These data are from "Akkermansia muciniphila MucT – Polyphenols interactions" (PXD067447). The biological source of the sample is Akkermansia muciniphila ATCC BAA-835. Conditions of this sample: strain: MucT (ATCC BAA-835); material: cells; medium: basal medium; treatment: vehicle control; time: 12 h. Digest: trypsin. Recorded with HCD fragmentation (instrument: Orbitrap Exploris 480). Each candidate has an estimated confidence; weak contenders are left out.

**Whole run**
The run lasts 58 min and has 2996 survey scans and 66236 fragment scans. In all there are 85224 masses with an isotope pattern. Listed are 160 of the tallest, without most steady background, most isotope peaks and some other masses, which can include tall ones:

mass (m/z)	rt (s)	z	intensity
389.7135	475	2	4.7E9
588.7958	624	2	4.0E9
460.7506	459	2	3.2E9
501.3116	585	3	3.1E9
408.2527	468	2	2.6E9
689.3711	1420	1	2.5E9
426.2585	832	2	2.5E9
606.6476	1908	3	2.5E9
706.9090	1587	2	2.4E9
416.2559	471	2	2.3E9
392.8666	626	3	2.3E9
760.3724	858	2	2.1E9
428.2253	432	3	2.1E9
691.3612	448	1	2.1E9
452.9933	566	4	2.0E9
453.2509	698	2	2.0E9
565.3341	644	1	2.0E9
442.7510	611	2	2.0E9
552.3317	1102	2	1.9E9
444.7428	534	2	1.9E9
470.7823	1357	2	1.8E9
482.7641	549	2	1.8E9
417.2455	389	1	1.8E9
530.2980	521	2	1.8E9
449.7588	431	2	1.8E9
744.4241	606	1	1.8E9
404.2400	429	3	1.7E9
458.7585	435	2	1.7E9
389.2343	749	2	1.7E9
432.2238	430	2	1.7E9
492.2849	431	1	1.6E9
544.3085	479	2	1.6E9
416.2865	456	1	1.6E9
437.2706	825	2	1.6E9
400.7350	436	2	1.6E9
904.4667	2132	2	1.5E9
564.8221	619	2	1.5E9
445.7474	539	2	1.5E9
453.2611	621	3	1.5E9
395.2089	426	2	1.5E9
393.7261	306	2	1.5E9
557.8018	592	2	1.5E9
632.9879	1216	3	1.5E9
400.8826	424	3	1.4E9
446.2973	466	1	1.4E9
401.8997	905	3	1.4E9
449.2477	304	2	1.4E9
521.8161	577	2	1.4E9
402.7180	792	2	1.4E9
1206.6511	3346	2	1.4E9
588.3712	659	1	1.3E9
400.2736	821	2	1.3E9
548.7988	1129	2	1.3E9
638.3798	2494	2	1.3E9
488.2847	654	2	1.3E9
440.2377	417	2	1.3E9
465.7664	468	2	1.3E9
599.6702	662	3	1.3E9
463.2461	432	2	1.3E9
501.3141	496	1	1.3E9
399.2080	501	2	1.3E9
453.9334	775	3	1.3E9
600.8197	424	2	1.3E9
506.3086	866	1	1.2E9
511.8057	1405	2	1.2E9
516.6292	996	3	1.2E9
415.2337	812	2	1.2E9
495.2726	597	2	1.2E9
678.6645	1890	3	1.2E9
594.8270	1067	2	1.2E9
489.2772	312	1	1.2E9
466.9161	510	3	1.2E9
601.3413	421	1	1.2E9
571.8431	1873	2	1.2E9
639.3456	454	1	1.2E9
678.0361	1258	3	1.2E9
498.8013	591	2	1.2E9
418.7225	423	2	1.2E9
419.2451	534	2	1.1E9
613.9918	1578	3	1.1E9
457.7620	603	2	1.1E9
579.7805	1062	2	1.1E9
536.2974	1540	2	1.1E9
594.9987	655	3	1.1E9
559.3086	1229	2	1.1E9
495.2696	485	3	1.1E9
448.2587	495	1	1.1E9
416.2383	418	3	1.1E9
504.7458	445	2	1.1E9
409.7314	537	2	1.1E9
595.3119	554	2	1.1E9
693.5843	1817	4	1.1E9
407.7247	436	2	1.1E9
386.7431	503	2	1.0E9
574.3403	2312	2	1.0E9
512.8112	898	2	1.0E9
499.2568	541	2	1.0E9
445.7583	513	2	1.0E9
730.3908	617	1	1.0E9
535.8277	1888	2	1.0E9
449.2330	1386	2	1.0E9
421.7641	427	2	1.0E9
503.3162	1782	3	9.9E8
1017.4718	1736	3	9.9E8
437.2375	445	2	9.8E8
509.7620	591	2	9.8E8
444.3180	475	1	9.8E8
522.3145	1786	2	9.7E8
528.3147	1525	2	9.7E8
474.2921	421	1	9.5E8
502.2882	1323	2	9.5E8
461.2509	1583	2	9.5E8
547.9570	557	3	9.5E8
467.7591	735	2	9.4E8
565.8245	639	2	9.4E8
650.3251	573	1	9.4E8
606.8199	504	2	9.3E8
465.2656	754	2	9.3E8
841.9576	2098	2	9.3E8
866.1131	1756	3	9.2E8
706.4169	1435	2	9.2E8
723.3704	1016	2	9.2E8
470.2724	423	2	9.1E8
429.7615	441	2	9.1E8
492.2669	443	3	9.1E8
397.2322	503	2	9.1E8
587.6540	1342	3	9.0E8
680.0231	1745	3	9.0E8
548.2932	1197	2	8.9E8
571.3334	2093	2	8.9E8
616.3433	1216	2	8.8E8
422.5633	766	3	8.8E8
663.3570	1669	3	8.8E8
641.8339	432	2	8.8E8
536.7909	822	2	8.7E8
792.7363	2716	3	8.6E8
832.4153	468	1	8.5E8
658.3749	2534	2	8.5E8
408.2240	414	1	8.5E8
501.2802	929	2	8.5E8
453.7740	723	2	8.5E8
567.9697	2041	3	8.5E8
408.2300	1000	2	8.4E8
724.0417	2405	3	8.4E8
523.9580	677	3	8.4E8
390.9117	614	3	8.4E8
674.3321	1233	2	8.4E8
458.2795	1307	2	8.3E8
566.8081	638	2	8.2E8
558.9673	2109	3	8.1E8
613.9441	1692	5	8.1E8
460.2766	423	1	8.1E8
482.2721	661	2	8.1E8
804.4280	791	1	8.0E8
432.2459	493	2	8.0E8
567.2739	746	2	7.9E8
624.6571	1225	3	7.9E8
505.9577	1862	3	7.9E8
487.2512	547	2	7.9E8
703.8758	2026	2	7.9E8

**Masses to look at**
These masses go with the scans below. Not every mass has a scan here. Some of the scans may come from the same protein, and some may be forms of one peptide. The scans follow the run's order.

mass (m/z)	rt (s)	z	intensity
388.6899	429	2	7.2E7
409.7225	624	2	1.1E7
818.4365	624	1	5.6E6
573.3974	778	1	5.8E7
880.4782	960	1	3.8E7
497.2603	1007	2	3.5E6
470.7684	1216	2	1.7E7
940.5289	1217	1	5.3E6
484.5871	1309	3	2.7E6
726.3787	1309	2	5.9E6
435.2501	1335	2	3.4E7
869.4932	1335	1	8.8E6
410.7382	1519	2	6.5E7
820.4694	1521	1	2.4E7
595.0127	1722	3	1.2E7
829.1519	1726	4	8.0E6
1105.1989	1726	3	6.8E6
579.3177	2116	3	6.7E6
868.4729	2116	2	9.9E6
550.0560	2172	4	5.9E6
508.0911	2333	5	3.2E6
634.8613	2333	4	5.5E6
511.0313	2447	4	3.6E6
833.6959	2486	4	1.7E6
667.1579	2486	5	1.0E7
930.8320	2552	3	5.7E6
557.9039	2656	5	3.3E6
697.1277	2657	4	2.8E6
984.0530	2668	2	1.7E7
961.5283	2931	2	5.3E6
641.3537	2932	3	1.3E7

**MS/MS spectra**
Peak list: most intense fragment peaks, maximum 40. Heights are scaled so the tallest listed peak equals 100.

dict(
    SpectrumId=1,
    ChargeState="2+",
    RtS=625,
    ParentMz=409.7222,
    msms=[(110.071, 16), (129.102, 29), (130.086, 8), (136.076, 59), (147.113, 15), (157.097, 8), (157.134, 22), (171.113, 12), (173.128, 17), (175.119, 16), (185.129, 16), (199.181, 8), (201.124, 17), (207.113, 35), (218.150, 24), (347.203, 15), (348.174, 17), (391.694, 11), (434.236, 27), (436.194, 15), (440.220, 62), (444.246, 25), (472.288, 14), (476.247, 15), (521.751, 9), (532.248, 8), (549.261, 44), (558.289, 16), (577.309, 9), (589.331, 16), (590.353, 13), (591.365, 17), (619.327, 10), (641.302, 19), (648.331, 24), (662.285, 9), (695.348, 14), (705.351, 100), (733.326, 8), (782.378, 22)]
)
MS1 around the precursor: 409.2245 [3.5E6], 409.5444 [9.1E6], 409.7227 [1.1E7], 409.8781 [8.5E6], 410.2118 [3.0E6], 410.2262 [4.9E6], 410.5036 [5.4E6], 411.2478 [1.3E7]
Best candidate: IGVDSATR
Confidence: 99%
Close rivals: none close
From: Acetolactate synthase small subunit (Amuc_0809, B2UQA7)
Fragment ions: y1+ +R = 175.119, y3+ +AT = 347.203, y4+ +S = 434.236, y5+ +D = 549.261, y6+ +V = 648.331, y7+ +G = 705.351, b2+ +IG = 171.113
Probable co-eluting peptide: IAYPSHNPEAK [z=3] - y1+ = 147.113, b2+ = 185.129, y2+ = 218.150, y4+ = 444.246, y5+ = 558.289, y6+ = 695.348, y7+ = 782.378

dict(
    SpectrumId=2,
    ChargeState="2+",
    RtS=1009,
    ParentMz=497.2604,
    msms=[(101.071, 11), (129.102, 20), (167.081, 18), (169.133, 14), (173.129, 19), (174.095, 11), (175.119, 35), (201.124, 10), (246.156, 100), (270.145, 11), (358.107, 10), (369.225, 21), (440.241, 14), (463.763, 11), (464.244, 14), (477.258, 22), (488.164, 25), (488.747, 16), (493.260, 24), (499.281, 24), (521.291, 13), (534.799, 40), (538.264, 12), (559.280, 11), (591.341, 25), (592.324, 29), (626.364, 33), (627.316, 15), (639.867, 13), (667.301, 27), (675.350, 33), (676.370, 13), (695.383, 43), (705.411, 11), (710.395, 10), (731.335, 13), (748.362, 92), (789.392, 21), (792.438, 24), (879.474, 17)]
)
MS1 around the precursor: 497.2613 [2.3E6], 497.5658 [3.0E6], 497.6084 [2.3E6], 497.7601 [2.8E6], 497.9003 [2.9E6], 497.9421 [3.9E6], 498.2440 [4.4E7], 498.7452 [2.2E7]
Best candidate: RDFLTDAR
Confidence: 90%
Close rivals: none close
From: Release factor glutamine methyltransferase (prmC, B2ULA0)
Fragment ions: y1+ +R = 175.119, y2+ +A = 246.156, b6+ = 748.362, b6-NH3+ = 731.335, p-NH3++ = 488.747

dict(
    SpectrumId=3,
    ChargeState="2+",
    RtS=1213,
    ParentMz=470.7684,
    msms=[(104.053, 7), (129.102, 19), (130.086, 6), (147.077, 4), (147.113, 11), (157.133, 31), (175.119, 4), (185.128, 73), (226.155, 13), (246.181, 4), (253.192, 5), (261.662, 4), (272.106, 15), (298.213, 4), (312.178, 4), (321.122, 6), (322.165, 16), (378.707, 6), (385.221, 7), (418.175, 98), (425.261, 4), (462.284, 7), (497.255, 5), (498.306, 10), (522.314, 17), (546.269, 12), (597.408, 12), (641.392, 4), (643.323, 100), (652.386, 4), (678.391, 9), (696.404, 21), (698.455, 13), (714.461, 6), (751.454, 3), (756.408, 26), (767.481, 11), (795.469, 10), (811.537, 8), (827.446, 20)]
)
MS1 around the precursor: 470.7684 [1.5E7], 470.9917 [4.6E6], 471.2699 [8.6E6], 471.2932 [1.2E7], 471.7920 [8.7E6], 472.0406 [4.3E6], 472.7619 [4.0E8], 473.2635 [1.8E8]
Best candidate: IALPKPC[Propionamide]Q
Confidence: 90%
Close rivals: none close
From: Acetolactate synthase small subunit (Amuc_0809, B2UQA7)
Fragment ions: y1+ +Q = 147.077, y2+ +C[Propionamide] = 321.122, y3+ +P = 418.175, y4+ +K = 546.269, y5+ +P = 643.323, y5++ = 322.165, y6+ +L = 756.408, y6++ = 378.707, y7+ +A = 827.446, b2+ +IA = 185.128, b3+ +L = 298.213, a2+ = 157.133, int PK = 226.155, int PC[Propionamide] = 272.106, int PKPC[Propionamide] = 497.255

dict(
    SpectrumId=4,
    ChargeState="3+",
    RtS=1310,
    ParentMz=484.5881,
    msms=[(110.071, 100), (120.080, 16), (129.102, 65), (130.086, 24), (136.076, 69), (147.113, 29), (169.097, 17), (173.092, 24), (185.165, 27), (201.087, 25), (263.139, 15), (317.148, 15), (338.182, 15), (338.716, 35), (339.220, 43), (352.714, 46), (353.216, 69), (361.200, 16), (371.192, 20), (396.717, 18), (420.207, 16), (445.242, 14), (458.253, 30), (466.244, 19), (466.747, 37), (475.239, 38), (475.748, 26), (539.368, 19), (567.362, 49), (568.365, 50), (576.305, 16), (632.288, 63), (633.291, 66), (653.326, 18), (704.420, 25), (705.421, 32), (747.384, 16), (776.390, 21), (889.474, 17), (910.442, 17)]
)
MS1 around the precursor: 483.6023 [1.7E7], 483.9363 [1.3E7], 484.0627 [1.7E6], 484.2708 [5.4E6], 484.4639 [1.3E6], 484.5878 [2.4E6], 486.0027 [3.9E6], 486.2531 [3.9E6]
Best candidate: IVDTLYNHVYSK
Confidence: 90%
Close rivals: none close
From: Transcriptional regulator, MarR family (Amuc_2028, B2UP67)
Fragment ions: y1+ +K = 147.113, y6+ = 747.384, y7+ +Y = 910.442, b11++ = 653.326, y1-H2O+ = 129.102, y1-NH3+ = 130.086, a2+ = 185.165, immonium H = 110.071, immonium Y = 136.076
Probable co-eluting peptide: PRLSIHLPDGSEK [z=3] - y4+ = 420.207, b5+ = 567.362, y6+ = 632.288, b6+ = 704.420

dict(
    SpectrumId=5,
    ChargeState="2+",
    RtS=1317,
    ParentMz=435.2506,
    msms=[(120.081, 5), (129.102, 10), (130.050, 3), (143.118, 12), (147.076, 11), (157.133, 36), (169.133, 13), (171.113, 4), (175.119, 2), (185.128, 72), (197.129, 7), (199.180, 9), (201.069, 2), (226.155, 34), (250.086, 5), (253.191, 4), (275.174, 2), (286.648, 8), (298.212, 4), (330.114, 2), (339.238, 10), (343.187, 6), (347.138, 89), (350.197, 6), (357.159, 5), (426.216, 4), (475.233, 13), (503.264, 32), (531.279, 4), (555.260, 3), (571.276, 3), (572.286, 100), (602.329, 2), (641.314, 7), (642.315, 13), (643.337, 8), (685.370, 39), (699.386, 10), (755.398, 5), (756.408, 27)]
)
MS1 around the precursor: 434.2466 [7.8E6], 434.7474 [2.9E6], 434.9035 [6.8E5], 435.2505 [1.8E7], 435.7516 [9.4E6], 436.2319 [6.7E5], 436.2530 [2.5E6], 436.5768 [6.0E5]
Compared with scan 3, this peptide measures about 71.04 Da lighter. Recurring here: scan 3's b2+, b3+ and y1+. Moved by the same mass, divided by the ion's charge: that scan's y2+ to 250.086, y3+ to 347.138, y4+ to 475.233, y5+ to 572.286, y5++ to 286.648.
Best candidate: IALPKPCQ
Confidence: 99%
Close rivals: none close
From: Acetolactate synthase small subunit (Amuc_0809, B2UQA7)
Fragment ions: y1+ +Q = 147.076, y2+ +C = 250.086, y3+ +P = 347.138, y4+ +K = 475.233, y5+ +P = 572.286, y5++ = 286.648, y6+ +L = 685.370, y6++ = 343.187, y7+ +A = 756.408, b2+ +IA = 185.128, b3+ +L = 298.212, y1-NH3+ = 130.050, y3-NH3+ = 330.114, y5-NH3+ = 555.260, a2+ = 157.133, int PC = 201.069, int PK = 226.155, int LPK = 339.238, int PKPC = 426.216

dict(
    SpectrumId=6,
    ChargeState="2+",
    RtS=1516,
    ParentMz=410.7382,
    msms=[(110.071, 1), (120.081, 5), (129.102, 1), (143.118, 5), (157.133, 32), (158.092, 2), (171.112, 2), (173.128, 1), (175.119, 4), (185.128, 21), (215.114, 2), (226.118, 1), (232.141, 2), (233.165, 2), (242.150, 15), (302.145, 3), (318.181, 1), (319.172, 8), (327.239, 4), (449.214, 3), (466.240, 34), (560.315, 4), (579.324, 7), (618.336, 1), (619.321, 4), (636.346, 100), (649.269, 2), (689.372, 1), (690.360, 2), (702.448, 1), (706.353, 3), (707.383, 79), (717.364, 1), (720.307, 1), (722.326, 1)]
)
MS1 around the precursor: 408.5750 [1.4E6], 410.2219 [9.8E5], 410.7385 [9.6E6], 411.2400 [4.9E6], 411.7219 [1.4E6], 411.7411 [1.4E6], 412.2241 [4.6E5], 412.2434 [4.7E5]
Best candidate: IAGLFSGR
Confidence: 99%
Close rivals: none close
From: Acetolactate synthase small subunit (Amuc_0809, B2UQA7)
Fragment ions: y1+ +R = 175.119, y2+ +G = 232.141, y3+ +S = 319.172, y4+ +F = 466.240, y5+ +L = 579.324, y6+ +G = 636.346, y7+ +A = 707.383, b2+ +IA = 185.128, b3+ +G = 242.150, y1-NH3+ = 158.092, y2-NH3+ = 215.114, y3-NH3+ = 302.145, y4-NH3+ = 449.214, y6-H2O+ = 618.336, y6-NH3+ = 619.321, y7-H2O+ = 689.372, y7-NH3+ = 690.360, a2+ = 157.133, int GL-CO = 143.118, int GL = 171.112, int GLF = 318.181, immonium F = 120.081

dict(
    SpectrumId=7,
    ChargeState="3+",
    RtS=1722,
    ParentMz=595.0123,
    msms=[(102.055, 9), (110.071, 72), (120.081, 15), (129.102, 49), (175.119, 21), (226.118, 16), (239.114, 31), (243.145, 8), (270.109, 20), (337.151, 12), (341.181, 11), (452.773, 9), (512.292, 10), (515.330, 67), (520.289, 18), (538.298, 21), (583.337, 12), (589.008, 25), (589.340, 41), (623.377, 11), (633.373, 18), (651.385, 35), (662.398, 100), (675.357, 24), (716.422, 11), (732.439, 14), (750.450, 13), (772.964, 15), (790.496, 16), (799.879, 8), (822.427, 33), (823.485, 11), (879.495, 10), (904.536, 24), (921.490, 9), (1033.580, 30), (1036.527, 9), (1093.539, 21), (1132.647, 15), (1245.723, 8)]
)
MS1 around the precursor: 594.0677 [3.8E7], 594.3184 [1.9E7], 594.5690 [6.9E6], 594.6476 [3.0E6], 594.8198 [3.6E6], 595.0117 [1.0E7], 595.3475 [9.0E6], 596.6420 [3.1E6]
Best candidate: HTISVLVENKFGVLAR
Confidence: 99%
Close rivals: none close
From: Acetolactate synthase small subunit (Amuc_0809, B2UQA7)
Fragment ions: y1+ +R = 175.119, y5+ = 515.330, y6+ +F = 662.398, y7+ +K = 790.496, y8+ +N = 904.536, y8++ = 452.773, y9+ +E = 1033.580, y10+ +V = 1132.647, y11+ +L = 1245.723, y13++ +SV = 716.422, y14++ +I = 772.964, y15++ +T = 823.485, b2+ +HT = 239.114, b5+ +ISV = 538.298, b6+ +L = 651.385, b7+ +V = 750.450, b8+ +E = 879.495, b5-H2O+ = 520.289, b6-H2O+ = 633.373, b7-H2O+ = 732.439, p-H2O+++ = 589.008, p-NH3+++ = 589.340, int NK = 243.145, immonium E = 102.055, immonium H = 110.071, immonium F = 120.081

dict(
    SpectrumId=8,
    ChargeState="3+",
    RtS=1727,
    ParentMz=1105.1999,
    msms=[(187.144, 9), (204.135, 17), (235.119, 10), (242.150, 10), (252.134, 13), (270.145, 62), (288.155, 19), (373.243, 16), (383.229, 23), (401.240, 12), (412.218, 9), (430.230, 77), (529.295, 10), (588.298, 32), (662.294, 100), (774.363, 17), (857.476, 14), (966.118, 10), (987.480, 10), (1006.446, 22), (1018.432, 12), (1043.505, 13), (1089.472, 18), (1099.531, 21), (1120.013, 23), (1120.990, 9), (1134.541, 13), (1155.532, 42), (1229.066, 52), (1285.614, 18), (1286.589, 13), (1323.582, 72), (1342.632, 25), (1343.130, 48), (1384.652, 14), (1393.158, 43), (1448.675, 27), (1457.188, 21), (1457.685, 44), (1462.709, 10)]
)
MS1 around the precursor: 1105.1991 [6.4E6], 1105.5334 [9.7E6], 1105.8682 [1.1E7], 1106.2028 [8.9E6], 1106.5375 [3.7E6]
Best candidate: VSTIQTNLFANISQEKTDPHAEDADSAPEGK
Confidence: 99%
Close rivals: none close
From: Release factor glutamine methyltransferase (prmC, B2ULA0)
Fragment ions: y2+ +GK = 204.135, y4+ +PE = 430.230, y6+ +SA = 588.298, y8+ +AD = 774.363, y10+ +ED = 1018.432, y11+ +A = 1089.472, y13+ +PH = 1323.582, y13++ = 662.294, y19++ = 1006.446, y21++ +NI = 1120.013, y22++ +A = 1155.532, y23++ +F = 1229.066, y24++ +L = 1285.614, y25++ +N = 1342.632, y26++ +T = 1393.158, y27++ +Q = 1457.188, b3+ +VST = 288.155, b4+ +I = 401.240, b5+ +Q = 529.295, b8+ +TNL = 857.476, y4-H2O+ = 412.218, y26-NH3++ = 1384.652, y27-NH3++ = 1448.675, b3-H2O+ = 270.145, b4-H2O+ = 383.229, a4+ = 373.243, p-NH3+++ = 1099.531, int PH = 235.119, int IQ = 242.150, y25++ isotope = 1343.130, y27++ isotope = 1457.685

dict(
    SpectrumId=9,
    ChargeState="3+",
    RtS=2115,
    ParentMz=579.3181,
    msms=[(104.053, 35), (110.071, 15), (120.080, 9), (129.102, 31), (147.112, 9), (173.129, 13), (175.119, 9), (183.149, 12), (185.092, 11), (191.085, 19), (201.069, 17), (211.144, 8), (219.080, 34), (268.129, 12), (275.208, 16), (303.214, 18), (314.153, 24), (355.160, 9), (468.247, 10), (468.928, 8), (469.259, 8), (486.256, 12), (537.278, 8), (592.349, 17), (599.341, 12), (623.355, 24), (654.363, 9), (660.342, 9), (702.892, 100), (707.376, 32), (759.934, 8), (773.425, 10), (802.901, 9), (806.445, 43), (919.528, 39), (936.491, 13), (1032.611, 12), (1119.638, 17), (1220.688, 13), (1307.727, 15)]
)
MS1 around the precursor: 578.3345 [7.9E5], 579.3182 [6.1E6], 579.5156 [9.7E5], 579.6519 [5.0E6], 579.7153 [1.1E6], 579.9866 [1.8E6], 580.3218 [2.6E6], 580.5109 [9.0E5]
Best candidate: MSIPSTSLLVDSMVKK
Confidence: 99%
Close rivals: none close
From: Transcriptional regulator, MarR family (Amuc_2028, B2UP67)
Fragment ions: y1+ +K = 147.112, y2+ +K = 275.208, y5+ +SMV = 592.349, y6+ +D = 707.376, y7+ +V = 806.445, y8+ +L = 919.528, y9+ +L = 1032.611, y10+ +S = 1119.638, y11+ +T = 1220.688, y12+ +S = 1307.727, y12++ = 654.363, y13++ +P = 702.892, y13+++ = 468.928, b2+ +MS = 219.080, y1-H2O+ = 129.102, b2-H2O+ = 201.069, b3-H2O+ = 314.153, a2+ = 191.085, int IP-CO = 183.149, int PS = 185.092, int IP = 211.144, int PSTSL = 486.256, int PSTSLL = 599.341, immonium M = 104.053, y13+++ isotope = 469.259

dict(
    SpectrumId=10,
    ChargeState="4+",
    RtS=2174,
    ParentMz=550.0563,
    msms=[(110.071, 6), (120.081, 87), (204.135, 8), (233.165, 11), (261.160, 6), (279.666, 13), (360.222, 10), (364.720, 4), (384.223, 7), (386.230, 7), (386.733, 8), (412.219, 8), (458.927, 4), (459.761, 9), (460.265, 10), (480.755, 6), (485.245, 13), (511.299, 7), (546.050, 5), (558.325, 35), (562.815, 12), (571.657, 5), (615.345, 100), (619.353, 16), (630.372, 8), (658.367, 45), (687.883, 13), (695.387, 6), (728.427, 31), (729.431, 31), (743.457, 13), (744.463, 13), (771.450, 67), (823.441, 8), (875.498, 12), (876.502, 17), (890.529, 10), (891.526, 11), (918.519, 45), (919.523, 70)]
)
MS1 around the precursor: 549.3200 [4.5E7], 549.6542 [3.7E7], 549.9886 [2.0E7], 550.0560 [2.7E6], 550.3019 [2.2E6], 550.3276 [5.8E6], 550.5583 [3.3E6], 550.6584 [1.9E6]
Best candidate: RAAGEPLQHLLGVTEFFRR
Confidence: 90%
Close rivals: none close
From: Release factor glutamine methyltransferase (prmC, B2ULA0)
Fragment ions: y9++ = 562.815, y10++ +L = 619.353, y11++ +H = 687.883, y11+++ = 458.927, y14+++ +PLQ = 571.657, b5+ = 485.245, b7+ +PL = 695.387, b8+ +Q = 823.441, b8++ = 412.219, b9++ +H = 480.755, immonium H = 110.071, immonium F = 120.081
Probable co-eluting peptide: RPIGSFLFLGPTGVGK [z=3] - y2+ = 204.135, y4+ = 360.222, b5+ = 511.299, y6+ = 558.325, y7+ = 615.345, b6+ = 658.367, y8+ = 728.427, b7+ = 771.450, y9+ = 875.498, b8+ = 918.519

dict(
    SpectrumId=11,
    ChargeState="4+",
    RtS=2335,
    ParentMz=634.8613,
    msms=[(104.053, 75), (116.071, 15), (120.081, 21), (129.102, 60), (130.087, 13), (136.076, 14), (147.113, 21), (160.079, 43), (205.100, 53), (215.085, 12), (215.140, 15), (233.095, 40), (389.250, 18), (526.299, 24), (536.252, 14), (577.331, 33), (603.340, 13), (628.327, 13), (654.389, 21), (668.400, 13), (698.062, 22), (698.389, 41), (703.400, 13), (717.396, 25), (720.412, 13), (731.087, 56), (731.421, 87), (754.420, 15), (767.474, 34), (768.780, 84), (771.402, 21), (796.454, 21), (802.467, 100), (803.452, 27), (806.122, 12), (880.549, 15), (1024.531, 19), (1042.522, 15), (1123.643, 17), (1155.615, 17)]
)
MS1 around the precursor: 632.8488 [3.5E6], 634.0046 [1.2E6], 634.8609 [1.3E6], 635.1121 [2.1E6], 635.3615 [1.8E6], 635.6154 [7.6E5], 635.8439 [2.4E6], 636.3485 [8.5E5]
Best candidate: MTIVVREKEDVLDQIIKHLEK
Confidence: 99%
Close rivals: none close
From: Acetolactate synthase small subunit (Amuc_0809, B2UQA7)
Fragment ions: y1+ +K = 147.113, y4+ +HLE = 526.299, y5+ +K = 654.389, y6+ +I = 767.474, y7+ +I = 880.549, y9+ +DQ = 1123.643, y11++ +VL = 668.400, y17+++ = 698.062, y18+++ +V = 731.087, y19+++ +I = 768.780, y20+++ +T = 802.467, b2+ +MT = 233.095, b19+++ = 754.420, y1-H2O+ = 129.102, y1-NH3+ = 130.087, y12-NH3++ = 717.396, b2-H2O+ = 215.085, b12-H2O++ = 698.389, a2+ = 205.100, int TI = 215.140, immonium M = 104.053, y18+++ isotope = 731.421

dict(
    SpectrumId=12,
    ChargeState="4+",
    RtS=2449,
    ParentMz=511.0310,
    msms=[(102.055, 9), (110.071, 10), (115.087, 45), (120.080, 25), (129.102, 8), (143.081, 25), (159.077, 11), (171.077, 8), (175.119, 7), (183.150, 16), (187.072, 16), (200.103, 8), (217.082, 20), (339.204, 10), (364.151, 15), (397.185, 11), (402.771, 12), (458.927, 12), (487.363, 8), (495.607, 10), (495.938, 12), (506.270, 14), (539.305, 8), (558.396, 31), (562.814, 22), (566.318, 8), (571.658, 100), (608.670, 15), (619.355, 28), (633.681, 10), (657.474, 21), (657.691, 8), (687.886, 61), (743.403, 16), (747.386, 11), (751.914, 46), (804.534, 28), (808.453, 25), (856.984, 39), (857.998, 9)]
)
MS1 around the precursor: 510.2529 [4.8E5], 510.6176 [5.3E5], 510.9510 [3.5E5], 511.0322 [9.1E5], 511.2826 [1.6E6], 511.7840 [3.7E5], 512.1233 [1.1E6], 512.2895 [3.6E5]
Compared with scan 10, this peptide measures about 156.10 Da lighter. The peaks in common include that scan's y9++, y10++, y11++, y11+++ and y14+++.
Best candidate: AAGEPLQHLLGVTEFFRR
Confidence: 99%
Close rivals: none close
From: Release factor glutamine methyltransferase (prmC, B2ULA0)
Fragment ions: y1+ +R = 175.119, y8++ = 506.270, y9++ +L = 562.814, y10++ +L = 619.355, y11++ +H = 687.886, y11+++ = 458.927, y12++ +Q = 751.914, y13++ +L = 808.453, y13+++ = 539.305, y14++ +P = 856.984, y14+++ = 571.658, y16+++ +GE = 633.681, b2+ +AA = 143.081, b3+ +G = 200.103, y12-NH3++ = 743.403, a2+ = 115.087, int GE-CO = 159.077, int GE = 187.072, int PLQ = 339.204, immonium E = 102.055, immonium H = 110.071, immonium F = 120.080

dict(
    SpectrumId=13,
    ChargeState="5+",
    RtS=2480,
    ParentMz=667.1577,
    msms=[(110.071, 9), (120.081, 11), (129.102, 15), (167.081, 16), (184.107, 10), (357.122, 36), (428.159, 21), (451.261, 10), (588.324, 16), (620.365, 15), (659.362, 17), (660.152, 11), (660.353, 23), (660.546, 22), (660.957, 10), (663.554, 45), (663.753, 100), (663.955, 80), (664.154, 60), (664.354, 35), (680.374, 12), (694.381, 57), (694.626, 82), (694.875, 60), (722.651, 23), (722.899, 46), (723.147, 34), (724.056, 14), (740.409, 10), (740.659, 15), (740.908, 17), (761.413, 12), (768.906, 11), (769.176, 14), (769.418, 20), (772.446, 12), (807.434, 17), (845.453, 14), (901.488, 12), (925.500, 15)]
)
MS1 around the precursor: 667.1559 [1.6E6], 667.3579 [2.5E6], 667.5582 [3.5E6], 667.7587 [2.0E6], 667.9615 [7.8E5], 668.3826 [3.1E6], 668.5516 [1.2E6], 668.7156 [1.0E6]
Best candidate: QMNALGALNHLMTNRQEGIPLKELAHYLR
Confidence: 90%
Close rivals: none close
From: Transcriptional regulator, MarR family (Amuc_2028, B2UP67)
Fragment ions: y3+ +YLR = 451.261, y4+ +H = 588.324, y5+ +A = 659.362, y6+ +L = 772.446, y7+ +E = 901.488, y10++ +PLK = 620.365, y19+++ = 761.413, y24+++ = 925.500, b3-NH3+ = 357.122, b4-NH3+ = 428.159, p-H2O^5 = 663.554, p-NH3^5 = 663.753, immonium H = 110.071, p-NH3^5 isotope = 663.955, p-NH3^5 2nd isotope = 664.154, p-NH3^5 3rd isotope = 664.354

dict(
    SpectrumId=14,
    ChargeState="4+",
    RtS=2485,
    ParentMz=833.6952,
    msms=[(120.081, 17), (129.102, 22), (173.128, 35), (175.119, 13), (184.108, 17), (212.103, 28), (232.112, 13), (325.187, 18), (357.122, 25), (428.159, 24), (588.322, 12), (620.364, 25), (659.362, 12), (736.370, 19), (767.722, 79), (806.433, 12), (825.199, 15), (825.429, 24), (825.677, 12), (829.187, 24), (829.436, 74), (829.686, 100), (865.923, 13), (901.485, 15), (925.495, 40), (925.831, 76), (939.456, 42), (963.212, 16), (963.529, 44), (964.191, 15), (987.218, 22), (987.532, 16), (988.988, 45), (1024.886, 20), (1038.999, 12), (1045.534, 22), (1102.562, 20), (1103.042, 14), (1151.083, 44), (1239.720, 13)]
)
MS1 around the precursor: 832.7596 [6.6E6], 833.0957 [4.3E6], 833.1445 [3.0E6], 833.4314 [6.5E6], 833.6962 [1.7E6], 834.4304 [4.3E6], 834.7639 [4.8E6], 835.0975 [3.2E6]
Same neutral mass as scan 13, at another charge and at about the same time. Recurring here: that scan's y4+, y5+, y7+, y10++ and y24+++.
Best candidate: QMNALGALNHLMTNRQEGIPLKELAHYLR
Confidence: 90%
Close rivals: none close
From: Transcriptional regulator, MarR family (Amuc_2028, B2UP67)
Fragment ions: y1+ +R = 175.119, y4+ +HYL = 588.322, y5+ +A = 659.362, y7+ +EL = 901.485, y10+ +PLK = 1239.720, y10++ = 620.364, y24+++ = 925.495, y25+++ +L = 963.212, y27+++ +NA = 1024.886, b3-NH3+ = 357.122, b4-NH3+ = 428.159, a2+ = 232.112, p-H2O++++ = 829.187, p-NH3++++ = 829.436, p-NH3++++ isotope = 829.686, y24+++ isotope = 925.831

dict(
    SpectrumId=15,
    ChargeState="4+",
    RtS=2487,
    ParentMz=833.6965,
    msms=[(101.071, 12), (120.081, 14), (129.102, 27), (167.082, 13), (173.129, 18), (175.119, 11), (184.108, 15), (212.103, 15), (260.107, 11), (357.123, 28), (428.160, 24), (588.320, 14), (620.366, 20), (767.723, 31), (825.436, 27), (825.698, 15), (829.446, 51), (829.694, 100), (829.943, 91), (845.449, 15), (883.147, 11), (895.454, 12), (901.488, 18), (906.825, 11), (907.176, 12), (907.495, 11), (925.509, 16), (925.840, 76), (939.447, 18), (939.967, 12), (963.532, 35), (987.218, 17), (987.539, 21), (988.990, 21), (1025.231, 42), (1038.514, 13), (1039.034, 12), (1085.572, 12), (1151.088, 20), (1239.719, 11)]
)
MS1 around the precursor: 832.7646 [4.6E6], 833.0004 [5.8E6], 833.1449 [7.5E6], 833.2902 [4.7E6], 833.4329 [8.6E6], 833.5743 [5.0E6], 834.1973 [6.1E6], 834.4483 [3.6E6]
The same neutral mass as scan 13, at another charge and at about the same time. The peaks in common include scan 13's y4+, y7+, y10++ and y24+++.
Best candidate: QMNALGALNHLMTNRQEGIPLKELAHYLR
Confidence: 60%
Close rivals: none close
From: Transcriptional regulator, MarR family (Amuc_2028, B2UP67), if the peptide is right
Fragment ions: y1+ +R = 175.119, y4+ +HYL = 588.320, y7+ +ELA = 901.488, y10+ +PLK = 1239.719, y10++ = 620.366, y24+++ = 925.509, b2+ +QM = 260.107, b3-NH3+ = 357.123, b4-NH3+ = 428.160, b9-H2O+ = 895.454, b19-NH3++ = 1038.514, a1+ = 101.071, p-NH3++++ = 829.446, p-NH3++++ isotope = 829.694, p-NH3++++ 2nd isotope = 829.943

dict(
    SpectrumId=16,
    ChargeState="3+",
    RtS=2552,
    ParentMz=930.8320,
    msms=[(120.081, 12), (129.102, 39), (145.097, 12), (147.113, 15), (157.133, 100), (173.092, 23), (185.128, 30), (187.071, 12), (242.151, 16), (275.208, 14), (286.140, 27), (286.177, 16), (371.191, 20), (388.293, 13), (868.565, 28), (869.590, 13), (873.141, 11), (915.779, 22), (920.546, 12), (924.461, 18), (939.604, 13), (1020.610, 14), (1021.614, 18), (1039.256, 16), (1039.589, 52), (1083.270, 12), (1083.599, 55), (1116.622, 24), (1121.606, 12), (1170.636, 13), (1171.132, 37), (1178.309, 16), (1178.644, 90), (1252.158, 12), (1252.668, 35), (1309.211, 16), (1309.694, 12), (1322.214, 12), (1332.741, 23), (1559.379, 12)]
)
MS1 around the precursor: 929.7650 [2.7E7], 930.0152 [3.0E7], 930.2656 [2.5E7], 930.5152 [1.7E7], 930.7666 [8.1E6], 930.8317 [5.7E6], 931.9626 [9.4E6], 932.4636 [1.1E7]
Best candidate: TALYSQ[Deamidated]FDRPVEEAELAPLRELLK selected as M+1
Confidence: 90%
Close rivals: none close
From: Release factor glutamine methyltransferase (prmC, B2ULA0)
Fragment ions: y1+ +K = 147.113, y7+ = 868.565, y8+ +A = 939.604, y20++ = 1171.132, y21++ +Y = 1252.668, y22++ +L = 1309.211, y22+++ = 873.141, b2+ +TA = 173.092, b3+ +L = 286.177, b23++ = 1322.214, y1-H2O+ = 129.102, a2+ = 145.097, immonium F = 120.081

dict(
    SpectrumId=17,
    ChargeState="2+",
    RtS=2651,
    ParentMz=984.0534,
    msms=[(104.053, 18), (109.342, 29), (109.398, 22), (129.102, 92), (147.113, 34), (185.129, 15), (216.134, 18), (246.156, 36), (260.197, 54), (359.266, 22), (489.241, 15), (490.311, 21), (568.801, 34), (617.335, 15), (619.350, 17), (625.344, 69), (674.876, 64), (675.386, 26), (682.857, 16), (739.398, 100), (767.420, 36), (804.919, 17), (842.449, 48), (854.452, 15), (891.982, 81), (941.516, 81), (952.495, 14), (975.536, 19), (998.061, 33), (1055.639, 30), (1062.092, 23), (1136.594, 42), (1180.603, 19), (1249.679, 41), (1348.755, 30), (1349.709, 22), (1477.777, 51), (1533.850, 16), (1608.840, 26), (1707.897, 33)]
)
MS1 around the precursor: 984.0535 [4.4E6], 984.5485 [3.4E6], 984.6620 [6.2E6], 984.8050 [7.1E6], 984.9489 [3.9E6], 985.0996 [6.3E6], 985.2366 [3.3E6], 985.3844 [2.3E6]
Best candidate: ALIPRPETEELVEMVLK
Confidence: 99%
Close rivals: none close
From: Release factor glutamine methyltransferase (prmC, B2ULA0)
Fragment ions: y1+ +K = 147.113, y2+ +L = 260.197, y3+ +V = 359.266, y4+ +M = 490.311, y5+ +E = 619.350, y15++ = 891.982, b2+ +AL = 185.129, b10+ = 1136.594, b10++ = 568.801, b11+ +L = 1249.679, b11++ = 625.344, b12+ +V = 1348.755, b12++ = 674.876, b13+ +E = 1477.777, b13++ = 739.398, b14+ +M = 1608.840, b14++ = 804.919, b15+ +V = 1707.897, b15++ = 854.452, y1-H2O+ = 129.102, p-NH3++ = 975.536, immonium M = 104.053

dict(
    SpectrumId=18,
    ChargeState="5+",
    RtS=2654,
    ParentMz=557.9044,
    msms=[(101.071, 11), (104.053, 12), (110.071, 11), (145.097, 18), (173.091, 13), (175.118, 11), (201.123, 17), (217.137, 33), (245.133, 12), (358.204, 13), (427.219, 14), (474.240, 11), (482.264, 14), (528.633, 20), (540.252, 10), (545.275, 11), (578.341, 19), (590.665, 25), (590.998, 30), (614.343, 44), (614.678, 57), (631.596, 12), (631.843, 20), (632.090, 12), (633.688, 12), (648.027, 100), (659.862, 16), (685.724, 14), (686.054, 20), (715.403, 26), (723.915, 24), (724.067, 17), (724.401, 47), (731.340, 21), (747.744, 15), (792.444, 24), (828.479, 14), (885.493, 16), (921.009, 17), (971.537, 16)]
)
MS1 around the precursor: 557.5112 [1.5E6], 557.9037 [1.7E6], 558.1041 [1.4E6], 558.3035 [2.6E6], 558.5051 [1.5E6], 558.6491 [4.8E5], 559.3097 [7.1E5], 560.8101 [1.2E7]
Best candidate: MLQTAADITASVHKFETILHQFKR
Confidence: 99%
Close rivals: none close
From: Transcriptional regulator, MarR family (Amuc_2028, B2UP67)
Fragment ions: y1+ +R = 175.118, y4+ +QFK = 578.341, y5+ +H = 715.403, y5++ = 358.204, y6+ +L = 828.479, y10++ = 659.862, y11++ +K = 723.915, y12++ +H = 792.444, y12+++ = 528.633, y14++ +SV = 885.493, y14+++ = 590.665, y15++ +A = 921.009, y15+++ = 614.343, y16++ +T = 971.537, y16+++ = 648.027, y17+++ +I = 685.724, y18+++ +D = 724.067, y19+++ +A = 747.744, b2+ +ML = 245.133, b4+ +QT = 474.240, b5+ +A = 545.275, b7+ +AD = 731.340, a2+ = 217.137, int TA-CO = 145.097, int TA = 173.091, immonium Q = 101.071, immonium M = 104.053, immonium H = 110.071, y14+++ isotope = 590.998, y15+++ isotope = 614.678, y17+++ isotope = 686.054

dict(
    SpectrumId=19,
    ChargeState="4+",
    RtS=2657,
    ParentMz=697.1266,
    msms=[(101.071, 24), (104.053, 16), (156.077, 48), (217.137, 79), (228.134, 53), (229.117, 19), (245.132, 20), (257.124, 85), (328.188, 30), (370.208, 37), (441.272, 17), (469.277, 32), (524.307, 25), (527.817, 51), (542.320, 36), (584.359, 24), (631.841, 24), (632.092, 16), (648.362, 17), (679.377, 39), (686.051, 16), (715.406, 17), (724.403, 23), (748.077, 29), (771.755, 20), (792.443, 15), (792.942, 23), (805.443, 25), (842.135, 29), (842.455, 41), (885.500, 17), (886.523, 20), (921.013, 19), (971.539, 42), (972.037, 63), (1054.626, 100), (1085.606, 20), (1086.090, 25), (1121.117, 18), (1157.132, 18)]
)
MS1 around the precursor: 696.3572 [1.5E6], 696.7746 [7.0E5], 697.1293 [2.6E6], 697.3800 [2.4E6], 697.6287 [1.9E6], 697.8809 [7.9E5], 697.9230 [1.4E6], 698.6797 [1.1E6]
The same neutral mass as scan 18, in a different charge state and at about the same time. Shared peaks include that scan's b2+, y5+, y12++, y14++, y15++ and y16++.
Best candidate: MLQTAADITASVHKFETILHQFKR
Confidence: 90%
Close rivals: none close
From: Transcriptional regulator, MarR family (Amuc_2028, B2UP67)
Fragment ions: y5+ = 715.406, y12++ = 792.443, y14++ +SV = 885.500, y15++ +A = 921.013, y16++ +T = 971.539, y18++ +DI = 1085.606, y19++ +A = 1121.117, b2+ +ML = 245.132, a2+ = 217.137, immonium Q = 101.071, immonium M = 104.053, y12++ isotope = 792.942, y16++ isotope = 972.037

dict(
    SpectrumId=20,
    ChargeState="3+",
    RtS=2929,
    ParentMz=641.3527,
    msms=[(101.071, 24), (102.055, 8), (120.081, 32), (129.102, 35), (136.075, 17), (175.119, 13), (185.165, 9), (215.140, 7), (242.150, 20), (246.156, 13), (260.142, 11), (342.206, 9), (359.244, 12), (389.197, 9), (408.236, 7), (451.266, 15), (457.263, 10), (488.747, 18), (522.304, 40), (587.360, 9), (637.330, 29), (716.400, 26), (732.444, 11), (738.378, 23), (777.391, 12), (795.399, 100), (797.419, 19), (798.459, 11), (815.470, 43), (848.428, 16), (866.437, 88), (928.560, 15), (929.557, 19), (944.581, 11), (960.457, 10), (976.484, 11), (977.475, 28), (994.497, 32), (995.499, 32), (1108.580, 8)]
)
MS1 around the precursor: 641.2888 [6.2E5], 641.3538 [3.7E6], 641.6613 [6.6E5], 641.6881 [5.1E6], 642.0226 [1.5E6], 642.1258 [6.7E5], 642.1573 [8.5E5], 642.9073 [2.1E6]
Best candidate: MKTLLEVLQAGTDYLAR
Confidence: 99%
Close rivals: none close
From: Release factor glutamine methyltransferase (prmC, B2ULA0)
Fragment ions: y1+ +R = 175.119, y2+ +A = 246.156, y3+ +L = 359.244, y4+ +Y = 522.304, y5+ +D = 637.330, y6+ +T = 738.378, y7+ +G = 795.399, y8+ +A = 866.437, y9+ +Q = 994.497, b2+ +MK = 260.142, b5+ +TLL = 587.360, b6+ +E = 716.400, b7+ +V = 815.470, b7++ = 408.236, b8+ +L = 928.560, y7-H2O+ = 777.391, y7-H2O++ = 389.197, y8-H2O+ = 848.428, y9-H2O+ = 976.484, y9-NH3+ = 977.475, y9-H2O++ = 488.747, int TL = 215.140, int LQ = 242.150, int TLLE = 457.263, immonium Q = 101.071, immonium E = 102.055, immonium Y = 136.075, y9+ isotope = 995.499

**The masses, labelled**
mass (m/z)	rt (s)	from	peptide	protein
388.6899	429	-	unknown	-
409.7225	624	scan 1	IGVDSATR	Acetolactate synthase small subunit (B2UQA7)
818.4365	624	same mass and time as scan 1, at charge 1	IGVDSATR	Acetolactate synthase small subunit (B2UQA7)
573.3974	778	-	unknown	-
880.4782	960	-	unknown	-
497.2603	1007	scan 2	RDFLTDAR	prmC
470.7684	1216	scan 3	IALPKPC[Propionamide]Q	Acetolactate synthase small subunit (B2UQA7)
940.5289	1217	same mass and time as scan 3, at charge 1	IALPKPC[Propionamide]Q	Acetolactate synthase small subunit (B2UQA7)
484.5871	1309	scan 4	IVDTLYNHVYSK	Transcriptional regulator, MarR family (B2UP67)
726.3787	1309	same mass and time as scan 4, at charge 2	IVDTLYNHVYSK	Transcriptional regulator, MarR family (B2UP67)
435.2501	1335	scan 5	IALPKPCQ	Acetolactate synthase small subunit (B2UQA7)
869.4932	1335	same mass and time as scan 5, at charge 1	IALPKPCQ	Acetolactate synthase small subunit (B2UQA7)
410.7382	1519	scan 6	IAGLFSGR	Acetolactate synthase small subunit (B2UQA7)
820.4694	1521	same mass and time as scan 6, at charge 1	IAGLFSGR	Acetolactate synthase small subunit (B2UQA7)
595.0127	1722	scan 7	HTISVLVENKFGVLAR	Acetolactate synthase small subunit (B2UQA7)
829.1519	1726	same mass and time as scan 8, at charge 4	VSTIQTNLFANISQEKTDPHAEDADSAPEGK	prmC
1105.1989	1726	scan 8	VSTIQTNLFANISQEKTDPHAEDADSAPEGK	prmC
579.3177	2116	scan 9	MSIPSTSLLVDSMVKK	Transcriptional regulator, MarR family (B2UP67)
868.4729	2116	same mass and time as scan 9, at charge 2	MSIPSTSLLVDSMVKK	Transcriptional regulator, MarR family (B2UP67)
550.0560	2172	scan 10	RAAGEPLQHLLGVTEFFRR	prmC
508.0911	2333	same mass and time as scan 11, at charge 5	MTIVVREKEDVLDQIIKHLEK	Acetolactate synthase small subunit (B2UQA7)
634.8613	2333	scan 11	MTIVVREKEDVLDQIIKHLEK	Acetolactate synthase small subunit (B2UQA7)
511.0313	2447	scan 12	AAGEPLQHLLGVTEFFRR	prmC
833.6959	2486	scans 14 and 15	QMNALGALNHLMTNRQEGIPLKELAHYLR	Transcriptional regulator, MarR family (B2UP67)
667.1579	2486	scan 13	QMNALGALNHLMTNRQEGIPLKELAHYLR	Transcriptional regulator, MarR family (B2UP67)
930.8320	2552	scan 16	TALYSQ[Deamidated]FDRPVEEAELAPLRELLK selected as M+1	prmC
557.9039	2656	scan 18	MLQTAADITASVHKFETILHQFKR	Transcriptional regulator, MarR family (B2UP67)
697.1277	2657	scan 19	MLQTAADITASVHKFETILHQFKR	Transcriptional regulator, MarR family (B2UP67)
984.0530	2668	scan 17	ALIPRPETEELVEMVLK	prmC
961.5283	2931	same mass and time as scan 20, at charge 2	MKTLLEVLQAGTDYLAR	prmC
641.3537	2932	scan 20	MKTLLEVLQAGTDYLAR	prmC

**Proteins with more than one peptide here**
- Scans 1, 3, 5, 6, 7 and 11: 5 peptides of Acetolactate synthase small subunit (Amuc_0809, B2UQA7). These scans cover residues 4-27, 47-67, 92-99 and 153-160 of its 160 residues.
- Scans 2, 8, 10, 12, 16, 17 and 20: 7 peptides of Release factor glutamine methyltransferase (prmC, B2ULA0). These scans cover residues 1-17, 40-63, 65-107 and 165-195 of its 301 residues.
- Scans 4, 9, 13, 14, 18 and 19: 4 peptides of Transcriptional regulator, MarR family (Amuc_2028, B2UP67). These scans cover residues 1-24, 45-89 and 145-156 of its 156 residues. Scan 15 may belong here too.